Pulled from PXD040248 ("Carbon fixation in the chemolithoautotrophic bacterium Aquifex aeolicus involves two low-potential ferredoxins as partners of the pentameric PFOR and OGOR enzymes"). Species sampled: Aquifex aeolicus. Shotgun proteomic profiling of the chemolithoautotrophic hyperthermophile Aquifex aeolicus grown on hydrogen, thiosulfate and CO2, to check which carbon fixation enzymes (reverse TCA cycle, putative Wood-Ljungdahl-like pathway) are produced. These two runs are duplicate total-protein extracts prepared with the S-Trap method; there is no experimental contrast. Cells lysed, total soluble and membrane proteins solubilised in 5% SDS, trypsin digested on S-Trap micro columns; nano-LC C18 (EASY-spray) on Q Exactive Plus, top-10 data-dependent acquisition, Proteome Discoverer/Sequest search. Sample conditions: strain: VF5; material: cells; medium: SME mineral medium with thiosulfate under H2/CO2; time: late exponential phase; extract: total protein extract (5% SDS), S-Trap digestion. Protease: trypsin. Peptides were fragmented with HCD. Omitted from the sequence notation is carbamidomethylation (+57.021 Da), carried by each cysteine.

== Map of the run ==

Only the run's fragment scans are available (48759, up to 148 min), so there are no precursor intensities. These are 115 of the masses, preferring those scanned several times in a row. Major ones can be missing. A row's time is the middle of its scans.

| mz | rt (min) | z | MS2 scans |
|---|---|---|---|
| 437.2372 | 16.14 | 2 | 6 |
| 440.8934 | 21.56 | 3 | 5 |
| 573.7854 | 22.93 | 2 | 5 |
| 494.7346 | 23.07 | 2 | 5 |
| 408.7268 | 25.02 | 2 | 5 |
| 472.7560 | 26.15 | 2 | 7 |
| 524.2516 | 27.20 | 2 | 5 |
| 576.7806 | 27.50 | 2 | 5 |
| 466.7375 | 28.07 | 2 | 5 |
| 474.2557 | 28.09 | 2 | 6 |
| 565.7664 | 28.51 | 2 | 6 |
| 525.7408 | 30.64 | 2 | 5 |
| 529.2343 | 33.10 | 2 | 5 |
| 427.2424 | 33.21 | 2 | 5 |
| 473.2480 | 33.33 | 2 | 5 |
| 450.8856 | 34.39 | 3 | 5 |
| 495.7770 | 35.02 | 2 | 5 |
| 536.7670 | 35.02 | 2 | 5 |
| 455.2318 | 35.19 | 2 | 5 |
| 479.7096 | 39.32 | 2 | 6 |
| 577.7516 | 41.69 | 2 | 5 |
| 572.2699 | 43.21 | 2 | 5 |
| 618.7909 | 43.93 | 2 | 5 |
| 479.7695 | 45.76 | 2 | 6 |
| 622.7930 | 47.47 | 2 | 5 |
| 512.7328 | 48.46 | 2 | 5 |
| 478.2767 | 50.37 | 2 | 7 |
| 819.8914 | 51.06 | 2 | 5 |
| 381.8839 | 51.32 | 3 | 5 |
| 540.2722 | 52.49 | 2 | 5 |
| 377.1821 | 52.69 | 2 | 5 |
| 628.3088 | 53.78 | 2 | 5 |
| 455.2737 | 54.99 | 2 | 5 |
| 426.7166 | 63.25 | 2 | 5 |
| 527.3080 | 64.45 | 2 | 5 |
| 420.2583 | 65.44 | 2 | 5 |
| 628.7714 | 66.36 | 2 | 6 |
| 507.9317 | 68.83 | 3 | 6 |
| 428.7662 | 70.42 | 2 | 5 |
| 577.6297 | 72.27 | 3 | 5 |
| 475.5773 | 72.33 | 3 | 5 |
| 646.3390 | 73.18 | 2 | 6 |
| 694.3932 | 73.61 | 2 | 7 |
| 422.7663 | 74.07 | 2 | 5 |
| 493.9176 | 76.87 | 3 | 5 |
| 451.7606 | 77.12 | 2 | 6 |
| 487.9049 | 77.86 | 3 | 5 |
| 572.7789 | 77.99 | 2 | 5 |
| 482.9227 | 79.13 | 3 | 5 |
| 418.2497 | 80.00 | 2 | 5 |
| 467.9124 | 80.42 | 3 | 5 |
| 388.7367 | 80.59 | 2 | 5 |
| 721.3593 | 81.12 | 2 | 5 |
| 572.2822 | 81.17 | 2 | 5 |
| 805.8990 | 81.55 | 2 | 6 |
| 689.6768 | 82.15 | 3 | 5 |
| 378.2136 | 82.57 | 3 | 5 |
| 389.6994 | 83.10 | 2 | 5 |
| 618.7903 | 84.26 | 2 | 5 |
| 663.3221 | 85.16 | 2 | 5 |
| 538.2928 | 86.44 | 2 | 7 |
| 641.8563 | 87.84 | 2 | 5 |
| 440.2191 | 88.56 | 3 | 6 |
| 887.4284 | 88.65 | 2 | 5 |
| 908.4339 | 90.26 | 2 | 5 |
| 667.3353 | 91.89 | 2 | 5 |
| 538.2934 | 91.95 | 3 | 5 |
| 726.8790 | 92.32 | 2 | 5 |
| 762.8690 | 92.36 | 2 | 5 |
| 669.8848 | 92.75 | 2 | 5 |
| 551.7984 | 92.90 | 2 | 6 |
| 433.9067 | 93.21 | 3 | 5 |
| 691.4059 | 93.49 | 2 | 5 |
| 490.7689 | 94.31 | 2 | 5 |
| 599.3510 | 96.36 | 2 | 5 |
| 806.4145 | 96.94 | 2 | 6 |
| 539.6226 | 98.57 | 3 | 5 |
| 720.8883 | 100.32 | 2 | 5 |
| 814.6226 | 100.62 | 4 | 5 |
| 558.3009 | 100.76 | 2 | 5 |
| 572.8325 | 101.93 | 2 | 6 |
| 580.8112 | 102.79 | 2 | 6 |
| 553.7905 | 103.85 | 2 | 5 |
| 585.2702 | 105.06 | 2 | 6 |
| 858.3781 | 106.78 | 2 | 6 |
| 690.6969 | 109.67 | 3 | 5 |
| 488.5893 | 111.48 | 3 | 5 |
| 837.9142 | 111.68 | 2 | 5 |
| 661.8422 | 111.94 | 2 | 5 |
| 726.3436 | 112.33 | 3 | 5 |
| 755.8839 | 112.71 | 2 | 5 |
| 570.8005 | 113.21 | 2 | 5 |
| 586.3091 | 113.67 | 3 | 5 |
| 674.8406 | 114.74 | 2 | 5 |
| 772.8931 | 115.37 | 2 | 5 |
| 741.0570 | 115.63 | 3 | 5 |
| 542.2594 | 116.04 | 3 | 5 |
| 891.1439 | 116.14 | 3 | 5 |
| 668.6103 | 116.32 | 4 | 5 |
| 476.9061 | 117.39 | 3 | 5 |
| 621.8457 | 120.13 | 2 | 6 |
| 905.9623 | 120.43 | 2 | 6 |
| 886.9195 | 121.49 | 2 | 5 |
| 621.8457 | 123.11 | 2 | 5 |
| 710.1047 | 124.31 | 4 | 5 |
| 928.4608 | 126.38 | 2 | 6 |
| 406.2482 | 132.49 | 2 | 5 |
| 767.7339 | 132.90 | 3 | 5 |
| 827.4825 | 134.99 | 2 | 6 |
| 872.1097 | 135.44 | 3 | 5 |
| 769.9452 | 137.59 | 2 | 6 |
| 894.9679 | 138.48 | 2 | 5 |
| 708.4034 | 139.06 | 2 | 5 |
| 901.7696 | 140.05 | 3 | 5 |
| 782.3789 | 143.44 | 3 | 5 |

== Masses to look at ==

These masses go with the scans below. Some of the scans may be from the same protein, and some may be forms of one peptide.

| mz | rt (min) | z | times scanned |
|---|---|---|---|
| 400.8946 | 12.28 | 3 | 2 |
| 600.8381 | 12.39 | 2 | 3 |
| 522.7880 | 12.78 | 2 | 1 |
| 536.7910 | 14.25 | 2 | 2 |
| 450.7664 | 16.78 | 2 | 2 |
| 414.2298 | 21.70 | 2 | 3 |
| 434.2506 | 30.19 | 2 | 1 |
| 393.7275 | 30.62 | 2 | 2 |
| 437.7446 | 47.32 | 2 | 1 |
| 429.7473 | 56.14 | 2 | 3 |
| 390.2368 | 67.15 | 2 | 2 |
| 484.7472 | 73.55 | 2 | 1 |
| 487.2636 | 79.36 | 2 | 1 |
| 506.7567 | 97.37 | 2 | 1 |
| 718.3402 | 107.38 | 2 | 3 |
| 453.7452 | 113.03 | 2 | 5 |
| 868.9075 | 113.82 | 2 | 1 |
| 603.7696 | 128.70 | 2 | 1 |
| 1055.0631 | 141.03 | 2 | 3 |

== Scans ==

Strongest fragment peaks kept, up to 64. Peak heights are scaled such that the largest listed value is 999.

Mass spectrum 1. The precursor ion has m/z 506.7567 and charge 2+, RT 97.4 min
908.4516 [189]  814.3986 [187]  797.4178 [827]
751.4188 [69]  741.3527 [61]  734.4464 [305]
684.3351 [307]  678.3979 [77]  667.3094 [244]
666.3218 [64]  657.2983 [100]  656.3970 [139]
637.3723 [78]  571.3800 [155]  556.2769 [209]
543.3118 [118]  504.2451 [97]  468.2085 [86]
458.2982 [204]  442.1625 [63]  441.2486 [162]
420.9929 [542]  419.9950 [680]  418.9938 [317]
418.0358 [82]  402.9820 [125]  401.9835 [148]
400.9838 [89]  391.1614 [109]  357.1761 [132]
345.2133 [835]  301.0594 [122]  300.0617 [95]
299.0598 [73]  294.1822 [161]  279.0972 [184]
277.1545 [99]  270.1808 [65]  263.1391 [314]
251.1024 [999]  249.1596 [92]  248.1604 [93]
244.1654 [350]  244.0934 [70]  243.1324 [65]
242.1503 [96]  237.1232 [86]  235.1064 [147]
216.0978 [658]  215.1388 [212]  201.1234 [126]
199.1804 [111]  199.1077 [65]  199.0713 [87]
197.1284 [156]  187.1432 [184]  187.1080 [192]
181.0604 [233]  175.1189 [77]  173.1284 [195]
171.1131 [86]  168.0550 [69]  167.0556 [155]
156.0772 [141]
Identified fragments:
294.18 y2
441.25 y3
556.28 y4
684.34 y5
797.42 y6
216.10 b2
277.15 y2-NH3
666.32 y5-H2O
667.31 y5-NH3
908.45 y7-NH3
199.07 b2-NH3
357.18 int(IQD)
391.16 int(QDF)
504.25 int(IQDF)
Peptide candidates:
1. SQIQDFFK, 0.99
Probably co-isolated: DYYLLPTK, charge 2, m/z 506.77; its peaks: y2 248.16, b2 279.10, y3 345.21, b3 442.16, y4 458.30, y5 571.38, y6 734.45

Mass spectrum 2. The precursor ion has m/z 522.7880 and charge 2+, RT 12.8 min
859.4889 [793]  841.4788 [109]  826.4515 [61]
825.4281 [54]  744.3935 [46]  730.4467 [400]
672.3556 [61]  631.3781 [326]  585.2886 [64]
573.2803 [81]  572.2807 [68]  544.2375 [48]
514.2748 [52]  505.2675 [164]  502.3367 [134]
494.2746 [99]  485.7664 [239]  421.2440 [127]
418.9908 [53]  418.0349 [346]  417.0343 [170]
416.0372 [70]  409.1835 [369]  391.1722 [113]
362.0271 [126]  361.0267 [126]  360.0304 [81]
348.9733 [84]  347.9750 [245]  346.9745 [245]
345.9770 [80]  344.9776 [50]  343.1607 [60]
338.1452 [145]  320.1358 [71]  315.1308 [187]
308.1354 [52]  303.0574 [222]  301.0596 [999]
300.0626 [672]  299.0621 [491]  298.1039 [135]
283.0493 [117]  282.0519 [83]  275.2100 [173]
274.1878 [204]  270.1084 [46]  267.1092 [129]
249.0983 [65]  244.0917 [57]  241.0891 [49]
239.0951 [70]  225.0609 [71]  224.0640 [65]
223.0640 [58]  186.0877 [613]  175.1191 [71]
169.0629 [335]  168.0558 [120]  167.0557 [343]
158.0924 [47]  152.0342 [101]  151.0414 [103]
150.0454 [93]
Identified fragments:
275.21 y2
502.34 y4
631.38 y5
730.45 y6
859.49 y7
494.27 y8++
186.09 b2
315.13 b3
841.48 y7-H2O
421.24 y7-H2O++
485.77 y8-NH3++
169.06 b2-NH3
298.10 b3-NH3
158.09 a2
514.27 parent-NH3++
343.16 int(VEN)
Peptide candidates:
1. GQEVENLKK, 0.99

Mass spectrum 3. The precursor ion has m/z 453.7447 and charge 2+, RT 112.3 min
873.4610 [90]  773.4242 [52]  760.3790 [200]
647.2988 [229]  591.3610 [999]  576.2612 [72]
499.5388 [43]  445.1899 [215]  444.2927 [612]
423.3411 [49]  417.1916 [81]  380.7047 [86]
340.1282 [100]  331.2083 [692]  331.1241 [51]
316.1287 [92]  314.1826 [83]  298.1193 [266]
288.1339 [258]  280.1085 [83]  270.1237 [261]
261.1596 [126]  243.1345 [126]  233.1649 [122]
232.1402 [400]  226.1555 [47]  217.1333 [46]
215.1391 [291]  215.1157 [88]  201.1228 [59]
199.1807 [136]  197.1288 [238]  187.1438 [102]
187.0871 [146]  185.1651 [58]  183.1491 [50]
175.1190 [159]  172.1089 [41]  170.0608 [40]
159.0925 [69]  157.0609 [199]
Identified fragments:
175.12 y1
232.14 y2
331.21 y3
444.29 y4
591.36 y5
316.13 b2
215.12 y2-NH3
314.18 y3-NH3
298.12 b2-H2O
445.19 b3-H2O
288.13 a2
233.16 int(FL-CO)
261.16 int(FL)
159.09 imm. W
Peptide candidates:
1. EWFLVGR, 0.99

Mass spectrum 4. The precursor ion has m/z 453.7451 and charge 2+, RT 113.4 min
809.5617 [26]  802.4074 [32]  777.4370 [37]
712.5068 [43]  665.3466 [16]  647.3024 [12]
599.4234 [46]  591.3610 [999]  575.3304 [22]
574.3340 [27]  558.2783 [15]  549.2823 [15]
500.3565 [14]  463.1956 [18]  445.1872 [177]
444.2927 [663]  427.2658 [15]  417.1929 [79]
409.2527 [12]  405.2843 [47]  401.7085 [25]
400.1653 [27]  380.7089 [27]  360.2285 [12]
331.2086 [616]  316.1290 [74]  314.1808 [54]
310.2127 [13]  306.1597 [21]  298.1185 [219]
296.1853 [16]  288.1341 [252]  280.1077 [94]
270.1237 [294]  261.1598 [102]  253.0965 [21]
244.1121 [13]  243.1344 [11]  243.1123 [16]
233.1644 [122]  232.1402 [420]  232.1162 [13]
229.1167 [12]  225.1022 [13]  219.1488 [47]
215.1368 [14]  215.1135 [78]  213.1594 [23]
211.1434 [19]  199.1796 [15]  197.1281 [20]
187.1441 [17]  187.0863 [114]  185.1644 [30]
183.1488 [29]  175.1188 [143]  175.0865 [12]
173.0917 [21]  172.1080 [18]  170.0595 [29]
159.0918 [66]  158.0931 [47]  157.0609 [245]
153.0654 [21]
Same precursor as scan 3. Recurring here: scan 3's b2, y1, y2, y3, y4 and y5.
Identified fragments:
175.12 y1
232.14 y2
331.21 y3
444.29 y4
591.36 y5
296.19 y5++
777.44 y6
316.13 b2
463.20 b3
158.09 y1-NH3
215.11 y2-NH3
314.18 y3-NH3
427.27 y4-NH3
574.33 y5-NH3
380.71 y6-NH3++
298.12 b2-H2O
445.19 b3-H2O
288.13 a2
185.16 int(LV-CO)
213.16 int(LV)
233.16 int(FL-CO)
261.16 int(FL)
360.23 int(FLV)
159.09 imm. W
Peptide candidates:
1. EWFLVGR, 0.99

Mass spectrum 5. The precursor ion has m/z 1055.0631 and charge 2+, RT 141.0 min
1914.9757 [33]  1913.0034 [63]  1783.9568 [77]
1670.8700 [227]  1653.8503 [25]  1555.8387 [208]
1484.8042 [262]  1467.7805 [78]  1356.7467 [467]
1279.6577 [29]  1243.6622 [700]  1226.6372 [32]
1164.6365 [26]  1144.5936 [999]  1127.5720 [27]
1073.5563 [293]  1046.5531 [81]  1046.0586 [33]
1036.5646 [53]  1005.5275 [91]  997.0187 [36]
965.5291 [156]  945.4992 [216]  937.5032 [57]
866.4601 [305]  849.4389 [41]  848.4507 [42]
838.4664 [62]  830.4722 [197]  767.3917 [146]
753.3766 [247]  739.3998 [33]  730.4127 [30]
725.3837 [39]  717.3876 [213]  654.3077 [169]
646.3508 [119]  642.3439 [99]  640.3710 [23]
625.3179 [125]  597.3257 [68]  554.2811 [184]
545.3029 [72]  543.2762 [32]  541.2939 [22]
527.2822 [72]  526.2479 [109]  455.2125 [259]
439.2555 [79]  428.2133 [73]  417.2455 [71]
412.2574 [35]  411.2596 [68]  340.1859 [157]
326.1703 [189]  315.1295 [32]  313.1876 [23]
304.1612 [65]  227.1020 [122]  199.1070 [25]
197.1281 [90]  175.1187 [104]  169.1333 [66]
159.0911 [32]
Identified fragments:
175.12 y1
304.16 y2
417.25 y3
545.30 y4
646.35 y5
717.39 y6
830.47 y7
945.50 y8
1073.56 y9
1144.59 y10
1243.66 y11
1356.75 y12
1484.80 y13
1555.84 y14
1670.87 y15
1783.96 y16
1913.00 y17
1005.53 y18++
197.13 b2
326.17 b3
439.26 b4
554.28 b5
625.32 b6
753.38 b7
866.46 b8
965.53 b9
1036.56 b10
1279.66 b12
1127.57 y10-NH3
1226.64 y11-NH3
1467.78 y13-NH3
1653.85 y15-NH3
997.02 y18-NH3++
848.45 b8-H2O
849.44 b8-NH3
169.13 a2
411.26 a4
597.33 a6
725.38 a7
838.47 a8
1046.06 parent-H2O++
1046.55 parent-NH3++
199.11 int(PE-CO)
227.10 int(PE)
313.19 int(AQL)
315.13 int(DAQ)
340.19 int(PEL)
412.26 int(AQLV)
428.21 int(LDAQ)
455.21 int(PELD)
526.25 int(PELDA)
654.31 int(PELDAQ)
Peptide candidates:
1. VPELDAQLVAQDIATQIER, 0.99

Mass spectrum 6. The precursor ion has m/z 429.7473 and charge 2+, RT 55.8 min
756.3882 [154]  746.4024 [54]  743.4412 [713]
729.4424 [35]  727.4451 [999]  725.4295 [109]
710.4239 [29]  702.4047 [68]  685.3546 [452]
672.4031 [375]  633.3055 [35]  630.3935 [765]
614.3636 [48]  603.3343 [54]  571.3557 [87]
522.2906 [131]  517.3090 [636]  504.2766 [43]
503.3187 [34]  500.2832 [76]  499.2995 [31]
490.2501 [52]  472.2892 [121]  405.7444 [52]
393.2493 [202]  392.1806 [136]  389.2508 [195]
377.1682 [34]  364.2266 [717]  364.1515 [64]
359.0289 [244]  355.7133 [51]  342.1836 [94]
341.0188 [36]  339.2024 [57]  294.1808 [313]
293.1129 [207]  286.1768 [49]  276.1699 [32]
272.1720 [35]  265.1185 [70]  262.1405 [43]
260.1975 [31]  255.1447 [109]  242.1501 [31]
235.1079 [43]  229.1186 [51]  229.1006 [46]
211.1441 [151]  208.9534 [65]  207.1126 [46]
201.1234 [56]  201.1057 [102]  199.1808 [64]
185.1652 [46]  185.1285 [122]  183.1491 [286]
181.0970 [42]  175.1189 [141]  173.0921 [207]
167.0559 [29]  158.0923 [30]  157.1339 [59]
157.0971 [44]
Identified fragments:
175.12 y1
389.25 y3
517.31 y4
630.39 y5
727.45 y6
364.23 y6++
229.10 b2
342.18 b3
158.09 y1-NH3
499.30 y4-H2O
500.28 y4-NH3
710.42 y6-NH3
355.71 y6-NH3++
201.11 a2
183.15 int(PL-CO)
211.14 int(PL)
242.15 int(LQ)
339.20 int(PLQ)
Peptide candidates:
1. MPLQTLR, 0.99
Probably co-isolated: TAYEVFK, charge 2, m/z 429.22; its peaks: b2 173.09, y2 294.18, y3 393.25, y4 522.29, y5 685.35, y6 756.39

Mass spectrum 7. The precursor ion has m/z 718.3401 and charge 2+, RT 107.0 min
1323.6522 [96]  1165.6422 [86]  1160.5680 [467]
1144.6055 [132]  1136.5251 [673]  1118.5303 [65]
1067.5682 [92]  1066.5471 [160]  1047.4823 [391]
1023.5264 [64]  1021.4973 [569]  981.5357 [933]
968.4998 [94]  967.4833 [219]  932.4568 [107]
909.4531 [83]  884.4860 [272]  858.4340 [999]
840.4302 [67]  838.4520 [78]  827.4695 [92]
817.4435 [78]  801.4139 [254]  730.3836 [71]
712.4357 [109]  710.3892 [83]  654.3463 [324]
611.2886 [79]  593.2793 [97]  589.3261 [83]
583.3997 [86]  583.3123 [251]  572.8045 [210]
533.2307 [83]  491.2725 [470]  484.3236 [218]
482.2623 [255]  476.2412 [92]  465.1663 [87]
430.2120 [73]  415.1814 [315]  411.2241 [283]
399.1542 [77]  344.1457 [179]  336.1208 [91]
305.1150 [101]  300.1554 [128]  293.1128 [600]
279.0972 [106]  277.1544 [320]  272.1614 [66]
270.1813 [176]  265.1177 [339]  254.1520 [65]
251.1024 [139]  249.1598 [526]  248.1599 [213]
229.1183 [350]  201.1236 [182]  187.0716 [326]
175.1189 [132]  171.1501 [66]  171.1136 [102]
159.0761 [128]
Identified fragments:
248.16 y2
411.22 y3
482.26 y4
583.31 y5
654.35 y6
801.41 y7
858.43 y8
1021.50 y9
1136.53 y10
187.07 b2
300.16 b3
415.18 b4
840.43 y8-H2O
159.08 a2
272.16 a3
336.12 int(DYG)
344.15 int(DID)
Peptide candidates:
1. ADIDYGFATAYTK, 0.99

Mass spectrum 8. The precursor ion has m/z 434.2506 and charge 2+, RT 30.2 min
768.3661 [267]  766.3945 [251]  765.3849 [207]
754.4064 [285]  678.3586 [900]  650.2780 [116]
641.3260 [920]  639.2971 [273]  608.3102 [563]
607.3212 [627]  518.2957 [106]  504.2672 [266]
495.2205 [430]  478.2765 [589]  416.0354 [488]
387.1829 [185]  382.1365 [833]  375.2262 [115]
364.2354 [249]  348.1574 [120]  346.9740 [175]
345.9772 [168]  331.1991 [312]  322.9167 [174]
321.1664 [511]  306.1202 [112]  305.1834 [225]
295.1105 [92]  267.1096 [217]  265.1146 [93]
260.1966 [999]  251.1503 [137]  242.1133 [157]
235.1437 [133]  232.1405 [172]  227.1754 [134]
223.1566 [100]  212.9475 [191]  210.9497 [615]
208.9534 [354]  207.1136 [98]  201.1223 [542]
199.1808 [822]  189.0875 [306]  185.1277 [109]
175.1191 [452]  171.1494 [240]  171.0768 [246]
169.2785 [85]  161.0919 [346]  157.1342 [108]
Identified fragments:
260.20 y2
375.23 y3
504.27 y4
641.33 y5
321.17 y5++
754.41 y6
227.18 b2
364.24 b3
608.31 b5
199.18 a2
382.14 int(HED)
495.22 int(LHED)
Peptide candidates:
1. LLHEDLK, 0.99

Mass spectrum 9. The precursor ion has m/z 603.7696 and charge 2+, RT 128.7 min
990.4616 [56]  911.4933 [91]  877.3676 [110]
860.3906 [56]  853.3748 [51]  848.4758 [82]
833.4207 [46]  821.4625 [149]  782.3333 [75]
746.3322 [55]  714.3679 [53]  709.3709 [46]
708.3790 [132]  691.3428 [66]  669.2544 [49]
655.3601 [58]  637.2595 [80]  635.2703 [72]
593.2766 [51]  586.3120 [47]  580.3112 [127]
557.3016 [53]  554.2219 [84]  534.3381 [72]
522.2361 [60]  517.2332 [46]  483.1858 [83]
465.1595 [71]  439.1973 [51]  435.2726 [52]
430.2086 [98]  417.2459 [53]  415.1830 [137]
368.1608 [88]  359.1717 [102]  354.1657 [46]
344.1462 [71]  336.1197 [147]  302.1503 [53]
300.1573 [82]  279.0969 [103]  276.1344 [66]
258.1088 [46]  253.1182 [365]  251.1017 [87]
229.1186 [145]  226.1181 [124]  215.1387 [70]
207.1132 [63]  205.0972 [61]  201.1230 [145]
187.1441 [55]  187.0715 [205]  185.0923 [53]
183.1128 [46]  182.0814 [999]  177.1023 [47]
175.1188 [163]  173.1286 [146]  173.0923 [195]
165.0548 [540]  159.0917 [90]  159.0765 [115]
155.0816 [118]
Compared with scan 7, this peptide measures about 229.14 Da lighter. The peaks in common include scan 7's b2, b3 and b4. Shifted by that mass: that scan's y3 to 182.08 (y1 here), y4 to 253.12 (y2 here), y5 to 354.17 (y3 here).
Identified fragments:
182.08 y1
253.12 y2
354.17 y3
187.07 b2
300.16 b3
415.18 b4
635.27 b6
782.33 b7
853.37 b8
159.08 a2
276.13 int(GFA)
336.12 int(DYG)
344.15 int(DID)
368.16 int(YGF)
439.20 int(YGFA)
483.19 int(DYGF)
Peptide candidates:
1. ADIDYGFATAY, 0.99

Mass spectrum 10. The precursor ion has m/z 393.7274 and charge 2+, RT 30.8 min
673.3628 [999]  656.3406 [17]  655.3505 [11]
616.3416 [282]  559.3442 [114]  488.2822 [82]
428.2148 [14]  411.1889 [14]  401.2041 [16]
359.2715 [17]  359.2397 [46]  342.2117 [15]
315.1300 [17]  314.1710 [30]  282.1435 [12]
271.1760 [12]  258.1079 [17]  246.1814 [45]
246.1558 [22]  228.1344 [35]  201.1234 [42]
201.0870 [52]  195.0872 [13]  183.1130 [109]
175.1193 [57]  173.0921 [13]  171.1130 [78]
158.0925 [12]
Identified fragments:
175.12 y1
246.16 y2
359.24 y3
488.28 y4
616.34 y6
673.36 y7
171.11 b2
228.13 b3
428.21 b5
158.09 y1-NH3
342.21 y3-NH3
655.35 y7-H2O
656.34 y7-NH3
173.09 int(AE-CO)
201.09 int(AE)
258.11 int(GAE)
314.17 int(AEL)
315.13 int(GGAE)
Peptide candidates:
1. IGGAELAR, 0.99

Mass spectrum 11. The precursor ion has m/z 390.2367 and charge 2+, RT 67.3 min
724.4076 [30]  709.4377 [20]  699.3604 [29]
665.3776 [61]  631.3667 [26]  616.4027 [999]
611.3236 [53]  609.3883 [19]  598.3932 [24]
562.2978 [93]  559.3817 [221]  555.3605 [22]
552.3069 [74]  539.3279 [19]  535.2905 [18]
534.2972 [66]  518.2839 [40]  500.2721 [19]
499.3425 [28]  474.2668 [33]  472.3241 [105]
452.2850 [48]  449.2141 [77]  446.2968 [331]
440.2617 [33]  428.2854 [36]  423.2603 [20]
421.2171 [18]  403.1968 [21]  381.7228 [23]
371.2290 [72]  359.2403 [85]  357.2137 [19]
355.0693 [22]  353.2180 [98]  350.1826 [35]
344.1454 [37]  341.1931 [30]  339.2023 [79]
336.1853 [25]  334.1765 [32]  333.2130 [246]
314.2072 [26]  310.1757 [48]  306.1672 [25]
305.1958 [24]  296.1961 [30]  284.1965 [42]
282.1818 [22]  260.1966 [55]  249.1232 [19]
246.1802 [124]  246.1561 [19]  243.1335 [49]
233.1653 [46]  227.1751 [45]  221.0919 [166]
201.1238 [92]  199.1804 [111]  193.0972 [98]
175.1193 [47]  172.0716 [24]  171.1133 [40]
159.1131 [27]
Identified fragments:
246.18 y2
333.21 y3
446.30 y4
559.38 y5
616.40 y6
221.09 b2
334.18 b3
534.30 b5
428.29 y4-H2O
598.39 y6-H2O
193.10 a2
381.72 parent-NH3++
171.11 int(GI)
199.18 int(IL-CO)
201.12 int(LS)
227.18 int(IL)
284.20 int(GIL)
296.20 int(ILS-H2O)
314.21 int(ILS)
371.23 int(GILS)
Peptide candidates:
1. YGILSVK, 0.99

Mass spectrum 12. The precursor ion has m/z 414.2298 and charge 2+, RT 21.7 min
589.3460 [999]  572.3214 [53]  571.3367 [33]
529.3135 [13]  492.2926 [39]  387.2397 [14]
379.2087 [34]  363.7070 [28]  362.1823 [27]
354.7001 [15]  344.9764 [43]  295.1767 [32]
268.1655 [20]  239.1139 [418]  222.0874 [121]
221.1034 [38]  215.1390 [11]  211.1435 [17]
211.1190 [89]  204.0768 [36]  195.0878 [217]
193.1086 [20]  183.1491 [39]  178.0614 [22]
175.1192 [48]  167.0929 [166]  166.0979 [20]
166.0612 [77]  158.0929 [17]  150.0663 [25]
Identified fragments:
175.12 y1
379.21 y3
492.29 y4
589.35 y5
295.18 y5++
363.71 y6++
239.11 b2
158.09 y1-NH3
362.18 y3-NH3
572.32 y5-NH3
221.10 b2-H2O
211.12 a2
183.15 int(PI-CO)
211.14 int(PI)
268.17 int(PIG)
Peptide candidates:
1. THPIGFR, 0.99

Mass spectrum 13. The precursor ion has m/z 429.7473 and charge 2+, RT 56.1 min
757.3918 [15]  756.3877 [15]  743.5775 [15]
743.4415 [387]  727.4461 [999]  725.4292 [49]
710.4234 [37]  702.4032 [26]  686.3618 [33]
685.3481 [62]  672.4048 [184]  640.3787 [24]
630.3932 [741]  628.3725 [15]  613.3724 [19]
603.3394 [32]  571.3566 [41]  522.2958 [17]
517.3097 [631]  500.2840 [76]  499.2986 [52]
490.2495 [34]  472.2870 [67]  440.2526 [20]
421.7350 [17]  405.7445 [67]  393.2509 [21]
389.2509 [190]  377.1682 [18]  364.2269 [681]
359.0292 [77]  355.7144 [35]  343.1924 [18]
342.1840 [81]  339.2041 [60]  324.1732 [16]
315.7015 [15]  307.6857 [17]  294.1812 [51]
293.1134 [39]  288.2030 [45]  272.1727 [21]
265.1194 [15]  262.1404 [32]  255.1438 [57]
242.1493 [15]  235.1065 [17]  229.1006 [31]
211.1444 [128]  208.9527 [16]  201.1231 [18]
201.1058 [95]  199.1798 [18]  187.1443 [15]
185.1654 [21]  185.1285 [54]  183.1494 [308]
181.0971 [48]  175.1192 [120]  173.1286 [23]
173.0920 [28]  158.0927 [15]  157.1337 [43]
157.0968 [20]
The same precursor as scan 6 and at about the same time. Shared peaks include that scan's b2, b3, y1, y3, y4, y5, y6 and y6++.
Identified fragments:
175.12 y1
288.20 y2
389.25 y3
517.31 y4
630.39 y5
315.70 y5++
727.45 y6
364.23 y6++
229.10 b2
342.18 b3
158.09 y1-NH3
499.30 y4-H2O
500.28 y4-NH3
613.37 y5-NH3
710.42 y6-NH3
355.71 y6-NH3++
324.17 b3-H2O
201.11 a2
183.15 int(PL-CO)
211.14 int(PL)
242.15 int(LQ)
339.20 int(PLQ)
440.25 int(PLQT)
Peptide candidates:
1. MPLQTLR, 0.99

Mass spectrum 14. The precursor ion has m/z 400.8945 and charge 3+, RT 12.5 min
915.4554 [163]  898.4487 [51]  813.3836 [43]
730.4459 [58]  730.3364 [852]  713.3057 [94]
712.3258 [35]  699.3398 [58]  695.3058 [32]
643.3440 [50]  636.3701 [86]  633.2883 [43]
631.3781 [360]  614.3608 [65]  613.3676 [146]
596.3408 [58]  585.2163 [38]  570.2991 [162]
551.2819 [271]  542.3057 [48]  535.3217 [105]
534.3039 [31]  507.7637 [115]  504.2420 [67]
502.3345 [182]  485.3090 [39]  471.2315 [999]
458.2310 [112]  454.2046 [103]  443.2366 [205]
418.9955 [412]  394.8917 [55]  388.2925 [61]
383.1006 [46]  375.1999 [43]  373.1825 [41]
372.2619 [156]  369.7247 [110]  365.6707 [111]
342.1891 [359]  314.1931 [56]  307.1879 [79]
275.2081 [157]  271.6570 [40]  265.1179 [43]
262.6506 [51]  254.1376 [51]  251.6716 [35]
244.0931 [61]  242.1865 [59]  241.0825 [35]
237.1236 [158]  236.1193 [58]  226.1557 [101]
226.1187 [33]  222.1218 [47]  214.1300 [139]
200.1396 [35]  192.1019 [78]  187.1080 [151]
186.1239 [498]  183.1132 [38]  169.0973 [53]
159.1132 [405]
Against scan 2, the neutral mass is about 156.10 Da heavier. The peaks in common include that scan's y2, y4, y5 and y6. Shifted by that mass: scan 2's b2 to 342.19 (b3 here), b3 to 471.23 (b4 here).
Identified fragments:
275.21 y2
388.29 y3
502.33 y4
251.67 y4++
631.38 y5
730.45 y6
214.13 b2
342.19 b3
471.23 b4
236.12 b4++
570.30 b5
699.34 b6
813.38 b7
485.31 y4-NH3
613.37 y5-H2O
307.19 y5-H2O++
454.20 b4-NH3
314.19 a3
443.24 a4
542.31 a5
394.89 parent-H2O+++
Peptide candidates:
1. RGQEVENLKK, 0.99
Probably co-isolated: VSVGKPEENNK, charge 3, m/z 400.88; its peaks: b2 187.11, y3 375.20, y4 504.24, y5 633.29, y6 730.34, y8 915.46

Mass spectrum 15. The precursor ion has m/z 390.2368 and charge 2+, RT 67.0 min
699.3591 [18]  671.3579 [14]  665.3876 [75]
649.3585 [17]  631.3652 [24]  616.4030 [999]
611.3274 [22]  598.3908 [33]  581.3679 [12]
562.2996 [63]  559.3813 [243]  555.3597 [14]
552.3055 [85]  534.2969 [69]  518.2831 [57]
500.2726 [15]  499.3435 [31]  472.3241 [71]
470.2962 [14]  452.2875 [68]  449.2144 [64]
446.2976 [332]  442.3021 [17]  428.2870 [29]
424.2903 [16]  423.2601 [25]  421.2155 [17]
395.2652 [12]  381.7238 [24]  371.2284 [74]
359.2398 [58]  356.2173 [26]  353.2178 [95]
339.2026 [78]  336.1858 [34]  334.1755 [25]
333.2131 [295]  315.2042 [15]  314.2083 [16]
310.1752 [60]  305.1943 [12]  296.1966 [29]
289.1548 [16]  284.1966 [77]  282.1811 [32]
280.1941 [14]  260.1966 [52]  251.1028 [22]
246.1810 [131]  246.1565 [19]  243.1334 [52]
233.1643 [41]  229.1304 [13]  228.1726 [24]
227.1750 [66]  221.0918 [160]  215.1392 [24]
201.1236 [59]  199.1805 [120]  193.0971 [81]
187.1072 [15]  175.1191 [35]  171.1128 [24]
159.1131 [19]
The same precursor as scan 11 and at about the same time. Recurring here: scan 11's b2, b3, b5, y2, y3, y4, y5 and y6.
Identified fragments:
246.18 y2
333.21 y3
446.30 y4
559.38 y5
280.19 y5++
616.40 y6
221.09 b2
334.18 b3
534.30 b5
228.17 y2-H2O
315.20 y3-H2O
428.29 y4-H2O
215.14 y4-NH3++
598.39 y6-H2O
193.10 a2
381.72 parent-NH3++
159.11 int(SV-CO)
171.11 int(GI)
187.11 int(SV)
199.18 int(IL-CO)
201.12 int(LS)
227.18 int(IL)
284.20 int(GIL)
296.20 int(ILS-H2O)
314.21 int(ILS)
371.23 int(GILS)
Peptide candidates:
1. YGILSVK, 0.99

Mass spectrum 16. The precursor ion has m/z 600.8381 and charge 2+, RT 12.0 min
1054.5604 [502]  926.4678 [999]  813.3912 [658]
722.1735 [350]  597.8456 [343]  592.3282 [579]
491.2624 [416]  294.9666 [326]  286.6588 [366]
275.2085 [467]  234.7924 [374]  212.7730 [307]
Identified fragments:
275.21 y2
813.39 b7
926.47 b8
1054.56 b9
592.33 parent-NH3++
Peptide candidates:
1. RGQEVENLKK, 0.90

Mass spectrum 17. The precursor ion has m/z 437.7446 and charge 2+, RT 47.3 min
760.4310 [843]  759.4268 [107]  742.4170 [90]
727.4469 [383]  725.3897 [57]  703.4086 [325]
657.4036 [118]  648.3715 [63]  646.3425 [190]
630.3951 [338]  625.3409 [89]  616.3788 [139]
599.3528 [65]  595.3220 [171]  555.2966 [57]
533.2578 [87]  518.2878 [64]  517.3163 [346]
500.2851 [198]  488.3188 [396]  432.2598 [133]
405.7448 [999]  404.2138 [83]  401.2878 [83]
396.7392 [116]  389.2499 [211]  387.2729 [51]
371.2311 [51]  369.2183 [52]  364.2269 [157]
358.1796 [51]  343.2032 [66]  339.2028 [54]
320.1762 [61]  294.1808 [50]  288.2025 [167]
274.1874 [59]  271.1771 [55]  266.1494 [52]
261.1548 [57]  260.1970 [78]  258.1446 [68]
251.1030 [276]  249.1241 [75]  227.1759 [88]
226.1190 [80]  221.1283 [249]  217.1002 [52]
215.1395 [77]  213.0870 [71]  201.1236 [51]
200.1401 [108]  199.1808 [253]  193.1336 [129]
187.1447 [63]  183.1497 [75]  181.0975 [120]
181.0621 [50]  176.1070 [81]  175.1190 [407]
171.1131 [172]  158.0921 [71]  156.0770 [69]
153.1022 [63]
Compared with scan 6, the neutral mass is about 15.99 Da heavier. Shared peaks include scan 6's y1, y3, y5, y6 and y6++. Shifted by that mass: scan 6's b3 to 358.18.
Identified fragments:
175.12 y1
288.20 y2
389.25 y3
630.40 y5
727.45 y6
364.23 y6++
358.18 b3
158.09 y1-NH3
271.18 y2-NH3
500.29 y4-NH3
181.10 b2-CH4SO
294.18 b3-CH4SO
217.10 a2
405.74 parent-CH4SO++
339.20 int(PLQ)
Peptide candidates:
1. M(ox)PLQTLR, 0.99
Probably co-isolated: LGSQSLIR, charge 2, m/z 437.26; its peaks: b2 171.11, b3 258.14, y3 401.29, y4 488.32, y5 616.38, y6 703.41, y7 760.43

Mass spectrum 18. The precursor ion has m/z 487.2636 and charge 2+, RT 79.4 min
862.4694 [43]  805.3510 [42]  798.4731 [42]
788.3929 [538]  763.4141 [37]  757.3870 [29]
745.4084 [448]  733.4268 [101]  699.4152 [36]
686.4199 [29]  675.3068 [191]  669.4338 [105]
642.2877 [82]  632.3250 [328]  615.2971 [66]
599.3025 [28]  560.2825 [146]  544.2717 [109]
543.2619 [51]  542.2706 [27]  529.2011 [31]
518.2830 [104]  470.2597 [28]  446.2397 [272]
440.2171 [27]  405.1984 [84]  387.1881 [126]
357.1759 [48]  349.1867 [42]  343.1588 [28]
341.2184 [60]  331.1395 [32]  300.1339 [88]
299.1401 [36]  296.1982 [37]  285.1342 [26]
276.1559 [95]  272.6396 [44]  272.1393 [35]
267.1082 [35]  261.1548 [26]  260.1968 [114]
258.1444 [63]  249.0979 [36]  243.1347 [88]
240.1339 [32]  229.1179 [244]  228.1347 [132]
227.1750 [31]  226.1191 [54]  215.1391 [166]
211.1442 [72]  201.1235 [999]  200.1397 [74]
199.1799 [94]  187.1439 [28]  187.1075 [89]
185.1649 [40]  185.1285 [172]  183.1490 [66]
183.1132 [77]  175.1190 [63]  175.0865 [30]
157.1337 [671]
Identified fragments:
276.16 y2
405.20 y3
518.28 y4
632.33 y5
745.41 y6
229.12 b2
258.14 y2-H2O
387.19 y3-H2O
615.30 y5-NH3
201.12 a2
341.22 int(LIN)
357.18 int(NIE)
470.26 int(INIE)
Peptide candidates:
1. DLINIEEK, 0.99

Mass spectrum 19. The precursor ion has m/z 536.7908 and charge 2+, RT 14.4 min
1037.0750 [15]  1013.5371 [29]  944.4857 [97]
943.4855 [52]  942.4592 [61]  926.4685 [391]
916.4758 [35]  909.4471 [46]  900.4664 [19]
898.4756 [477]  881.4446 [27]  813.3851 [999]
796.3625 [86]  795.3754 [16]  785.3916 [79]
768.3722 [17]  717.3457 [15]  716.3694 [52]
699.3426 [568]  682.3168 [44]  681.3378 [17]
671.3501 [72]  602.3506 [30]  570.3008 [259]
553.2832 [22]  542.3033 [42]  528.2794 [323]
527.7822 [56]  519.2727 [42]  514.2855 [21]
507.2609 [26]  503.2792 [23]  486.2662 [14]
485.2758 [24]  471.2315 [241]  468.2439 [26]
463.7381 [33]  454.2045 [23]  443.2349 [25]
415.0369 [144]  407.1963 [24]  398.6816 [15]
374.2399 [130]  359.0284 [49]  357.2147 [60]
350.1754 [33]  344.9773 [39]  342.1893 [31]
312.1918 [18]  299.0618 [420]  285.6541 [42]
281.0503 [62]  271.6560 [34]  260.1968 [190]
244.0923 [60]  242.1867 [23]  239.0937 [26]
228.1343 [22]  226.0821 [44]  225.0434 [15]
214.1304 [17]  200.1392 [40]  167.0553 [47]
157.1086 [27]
Compared with scan 14, the neutral mass is about 128.09 Da lighter. The peaks in common include that scan's b2, b3, b4, b5, b6 and b7. Moved by the same mass: that scan's y3 to 260.20 (y2 here), y4 to 374.24 (y3 here), y5 to 503.28 (y4 here), y6 to 602.35 (y5 here).
Identified fragments:
260.20 y2
374.24 y3
503.28 y4
602.35 y5
916.48 y8
214.13 b2
342.19 b3
471.23 b4
570.30 b5
285.65 b5++
699.34 b6
350.18 b6++
813.39 b7
407.20 b7++
926.47 b8
463.74 b8++
242.19 y2-H2O
357.21 y3-NH3
485.28 y4-H2O
454.20 b4-NH3
681.34 b6-H2O
682.32 b6-NH3
795.38 b7-H2O
796.36 b7-NH3
398.68 b7-NH3++
909.45 b8-NH3
443.23 a4
542.30 a5
671.35 a6
785.39 a7
898.48 a8
527.78 parent-H2O++
528.28 parent-NH3++
200.14 int(NL-CO)
226.08 int(EN-H2O)
228.13 int(NL)
244.09 int(EN)
Peptide candidates:
1. RGQEVENLK, 0.99

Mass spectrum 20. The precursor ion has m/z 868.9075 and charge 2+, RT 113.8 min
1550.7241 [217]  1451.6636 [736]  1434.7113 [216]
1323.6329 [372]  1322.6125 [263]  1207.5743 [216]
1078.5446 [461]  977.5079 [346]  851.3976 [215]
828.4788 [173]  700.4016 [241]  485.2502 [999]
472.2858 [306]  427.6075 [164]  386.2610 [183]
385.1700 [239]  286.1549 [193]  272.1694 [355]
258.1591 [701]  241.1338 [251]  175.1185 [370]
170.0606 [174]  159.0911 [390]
Identified fragments:
175.12 y1
272.17 y2
472.29 y4
700.40 y6
977.51 y8
1078.54 y9
1207.57 y10
1322.61 y11
1451.66 y12
1550.72 y13
286.15 b2
258.16 a2
159.09 imm. W
Peptide candidates:
1. WVEDETNYEVSIPR, 0.99

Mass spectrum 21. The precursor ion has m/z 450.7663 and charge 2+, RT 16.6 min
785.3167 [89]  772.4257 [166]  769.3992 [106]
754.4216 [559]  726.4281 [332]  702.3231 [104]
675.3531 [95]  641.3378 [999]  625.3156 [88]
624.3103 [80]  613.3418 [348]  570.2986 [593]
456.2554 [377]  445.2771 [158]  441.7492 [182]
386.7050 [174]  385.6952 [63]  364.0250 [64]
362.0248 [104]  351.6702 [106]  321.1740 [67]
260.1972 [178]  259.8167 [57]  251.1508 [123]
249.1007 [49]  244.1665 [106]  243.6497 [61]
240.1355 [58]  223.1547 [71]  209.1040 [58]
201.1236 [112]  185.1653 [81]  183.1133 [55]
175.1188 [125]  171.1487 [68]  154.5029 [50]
Identified fragments:
260.20 y2
445.28 y4
456.26 b4
570.30 b5
641.34 b6
321.17 b6++
754.42 b7
624.31 b6-NH3
613.34 a6
726.43 a7
Peptide candidates:
1. RAIDNALK, 0.95

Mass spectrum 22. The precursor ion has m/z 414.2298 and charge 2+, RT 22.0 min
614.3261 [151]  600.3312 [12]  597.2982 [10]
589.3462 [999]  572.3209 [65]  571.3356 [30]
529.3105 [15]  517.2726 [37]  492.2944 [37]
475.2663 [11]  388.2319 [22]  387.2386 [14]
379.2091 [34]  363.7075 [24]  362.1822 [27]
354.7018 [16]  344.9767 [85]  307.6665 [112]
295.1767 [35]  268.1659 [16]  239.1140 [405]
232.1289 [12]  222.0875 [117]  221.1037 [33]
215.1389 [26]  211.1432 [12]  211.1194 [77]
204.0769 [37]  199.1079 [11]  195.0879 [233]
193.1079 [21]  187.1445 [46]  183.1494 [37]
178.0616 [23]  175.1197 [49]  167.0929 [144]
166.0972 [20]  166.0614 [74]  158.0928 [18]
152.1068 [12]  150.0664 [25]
Same precursor as scan 12 and at about the same time. The peaks in common include scan 12's b2, y1, y3, y4, y5, y5++ and y6++.
Identified fragments:
175.12 y1
379.21 y3
492.29 y4
589.35 y5
295.18 y5++
363.71 y6++
239.11 b2
158.09 y1-NH3
362.18 y3-NH3
475.27 y4-NH3
572.32 y5-NH3
221.10 b2-H2O
211.12 a2
183.15 int(PI-CO)
211.14 int(PI)
268.17 int(PIG)
Peptide candidates:
1. THPIGFR, 0.99

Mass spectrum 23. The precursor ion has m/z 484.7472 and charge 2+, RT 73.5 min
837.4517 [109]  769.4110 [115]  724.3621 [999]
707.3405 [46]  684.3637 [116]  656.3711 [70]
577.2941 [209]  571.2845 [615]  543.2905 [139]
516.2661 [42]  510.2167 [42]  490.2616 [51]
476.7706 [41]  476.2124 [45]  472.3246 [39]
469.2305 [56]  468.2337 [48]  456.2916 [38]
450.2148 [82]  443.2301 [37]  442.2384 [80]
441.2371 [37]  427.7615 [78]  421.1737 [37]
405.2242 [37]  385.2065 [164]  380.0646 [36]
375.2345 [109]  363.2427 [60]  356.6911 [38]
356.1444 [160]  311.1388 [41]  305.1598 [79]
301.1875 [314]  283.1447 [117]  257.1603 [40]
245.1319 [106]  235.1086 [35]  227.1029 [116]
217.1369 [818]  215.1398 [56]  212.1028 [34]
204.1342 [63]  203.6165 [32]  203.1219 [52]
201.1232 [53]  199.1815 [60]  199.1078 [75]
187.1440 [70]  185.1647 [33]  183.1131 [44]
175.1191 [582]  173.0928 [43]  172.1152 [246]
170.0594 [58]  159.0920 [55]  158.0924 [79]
Identified fragments:
175.12 y1
375.23 y3
490.26 y4
577.29 y5
724.36 y6
837.45 y7
245.13 b2
158.09 y1-NH3
257.16 y2-NH3
707.34 y6-NH3
217.14 a2
183.11 int(TV-H2O)
201.12 int(TV)
235.11 int(FS)
Peptide candidates:
1. MIFSDTVR, 0.99
Probably co-isolated: RGEVEIPEEIPGK, charge 3, m/z 484.93; its peaks: y2 204.13, y3 301.19, b4 442.24, b5 571.28, b6 684.36, y7 769.41

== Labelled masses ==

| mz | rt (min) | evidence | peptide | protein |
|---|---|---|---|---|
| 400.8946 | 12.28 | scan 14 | RGQEVENLKK | rpsC |
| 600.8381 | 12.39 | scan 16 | RGQEVENLKK | rpsC |
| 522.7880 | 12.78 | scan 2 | GQEVENLKK | rpsC |
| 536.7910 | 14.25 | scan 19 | RGQEVENLK | rpsC |
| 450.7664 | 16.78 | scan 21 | RAIDNALK | rpsC |
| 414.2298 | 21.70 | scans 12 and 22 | THPIGFR | rpsC |
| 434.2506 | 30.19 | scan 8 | LLHEDLK | rpsC |
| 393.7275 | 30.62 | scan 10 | IGGAELAR | rpsC |
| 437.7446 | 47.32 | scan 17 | M(ox)PLQTLR | rpsC |
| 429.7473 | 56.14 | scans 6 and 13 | MPLQTLR | rpsC |
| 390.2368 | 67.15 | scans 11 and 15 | YGILSVK | rpsC |
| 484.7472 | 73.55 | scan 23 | MIFSDTVR | aq_268 |
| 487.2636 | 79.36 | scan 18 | DLINIEEK | aq_268 |
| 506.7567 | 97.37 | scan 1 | SQIQDFFK | aq_268 |
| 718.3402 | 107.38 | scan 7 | ADIDYGFATAYTK | rpsC |
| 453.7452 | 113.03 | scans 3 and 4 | EWFLVGR | rpsC |
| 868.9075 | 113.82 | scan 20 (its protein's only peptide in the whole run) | WVEDETNYEVSIPR | tilS (rests on one peptide) |
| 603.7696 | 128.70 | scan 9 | ADIDYGFATAY | rpsC |
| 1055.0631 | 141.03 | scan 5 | VPELDAQLVAQDIATQIER | rpsC |

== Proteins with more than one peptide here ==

- Scans 1, 18 and 23: 3 peptides of Putative HTH-type transcriptional regulator aq_268 (aq_268, O66625). These scans cover residues 1-8, 117-124 and 130-137 of its 144 residues.
- Scans 2, 3, 4, 5, 6, 7, 8, 9, 10, 11, 12, 13, 14, 15, 16, 17, 19, 21 and 22: 13 peptides of Small ribosomal subunit protein uS3 (rpsC, O66437). These scans cover residues 5-11, 32-38, 80-89, 109-127, 137-144, 158-165 and 167-200 of its 212 residues.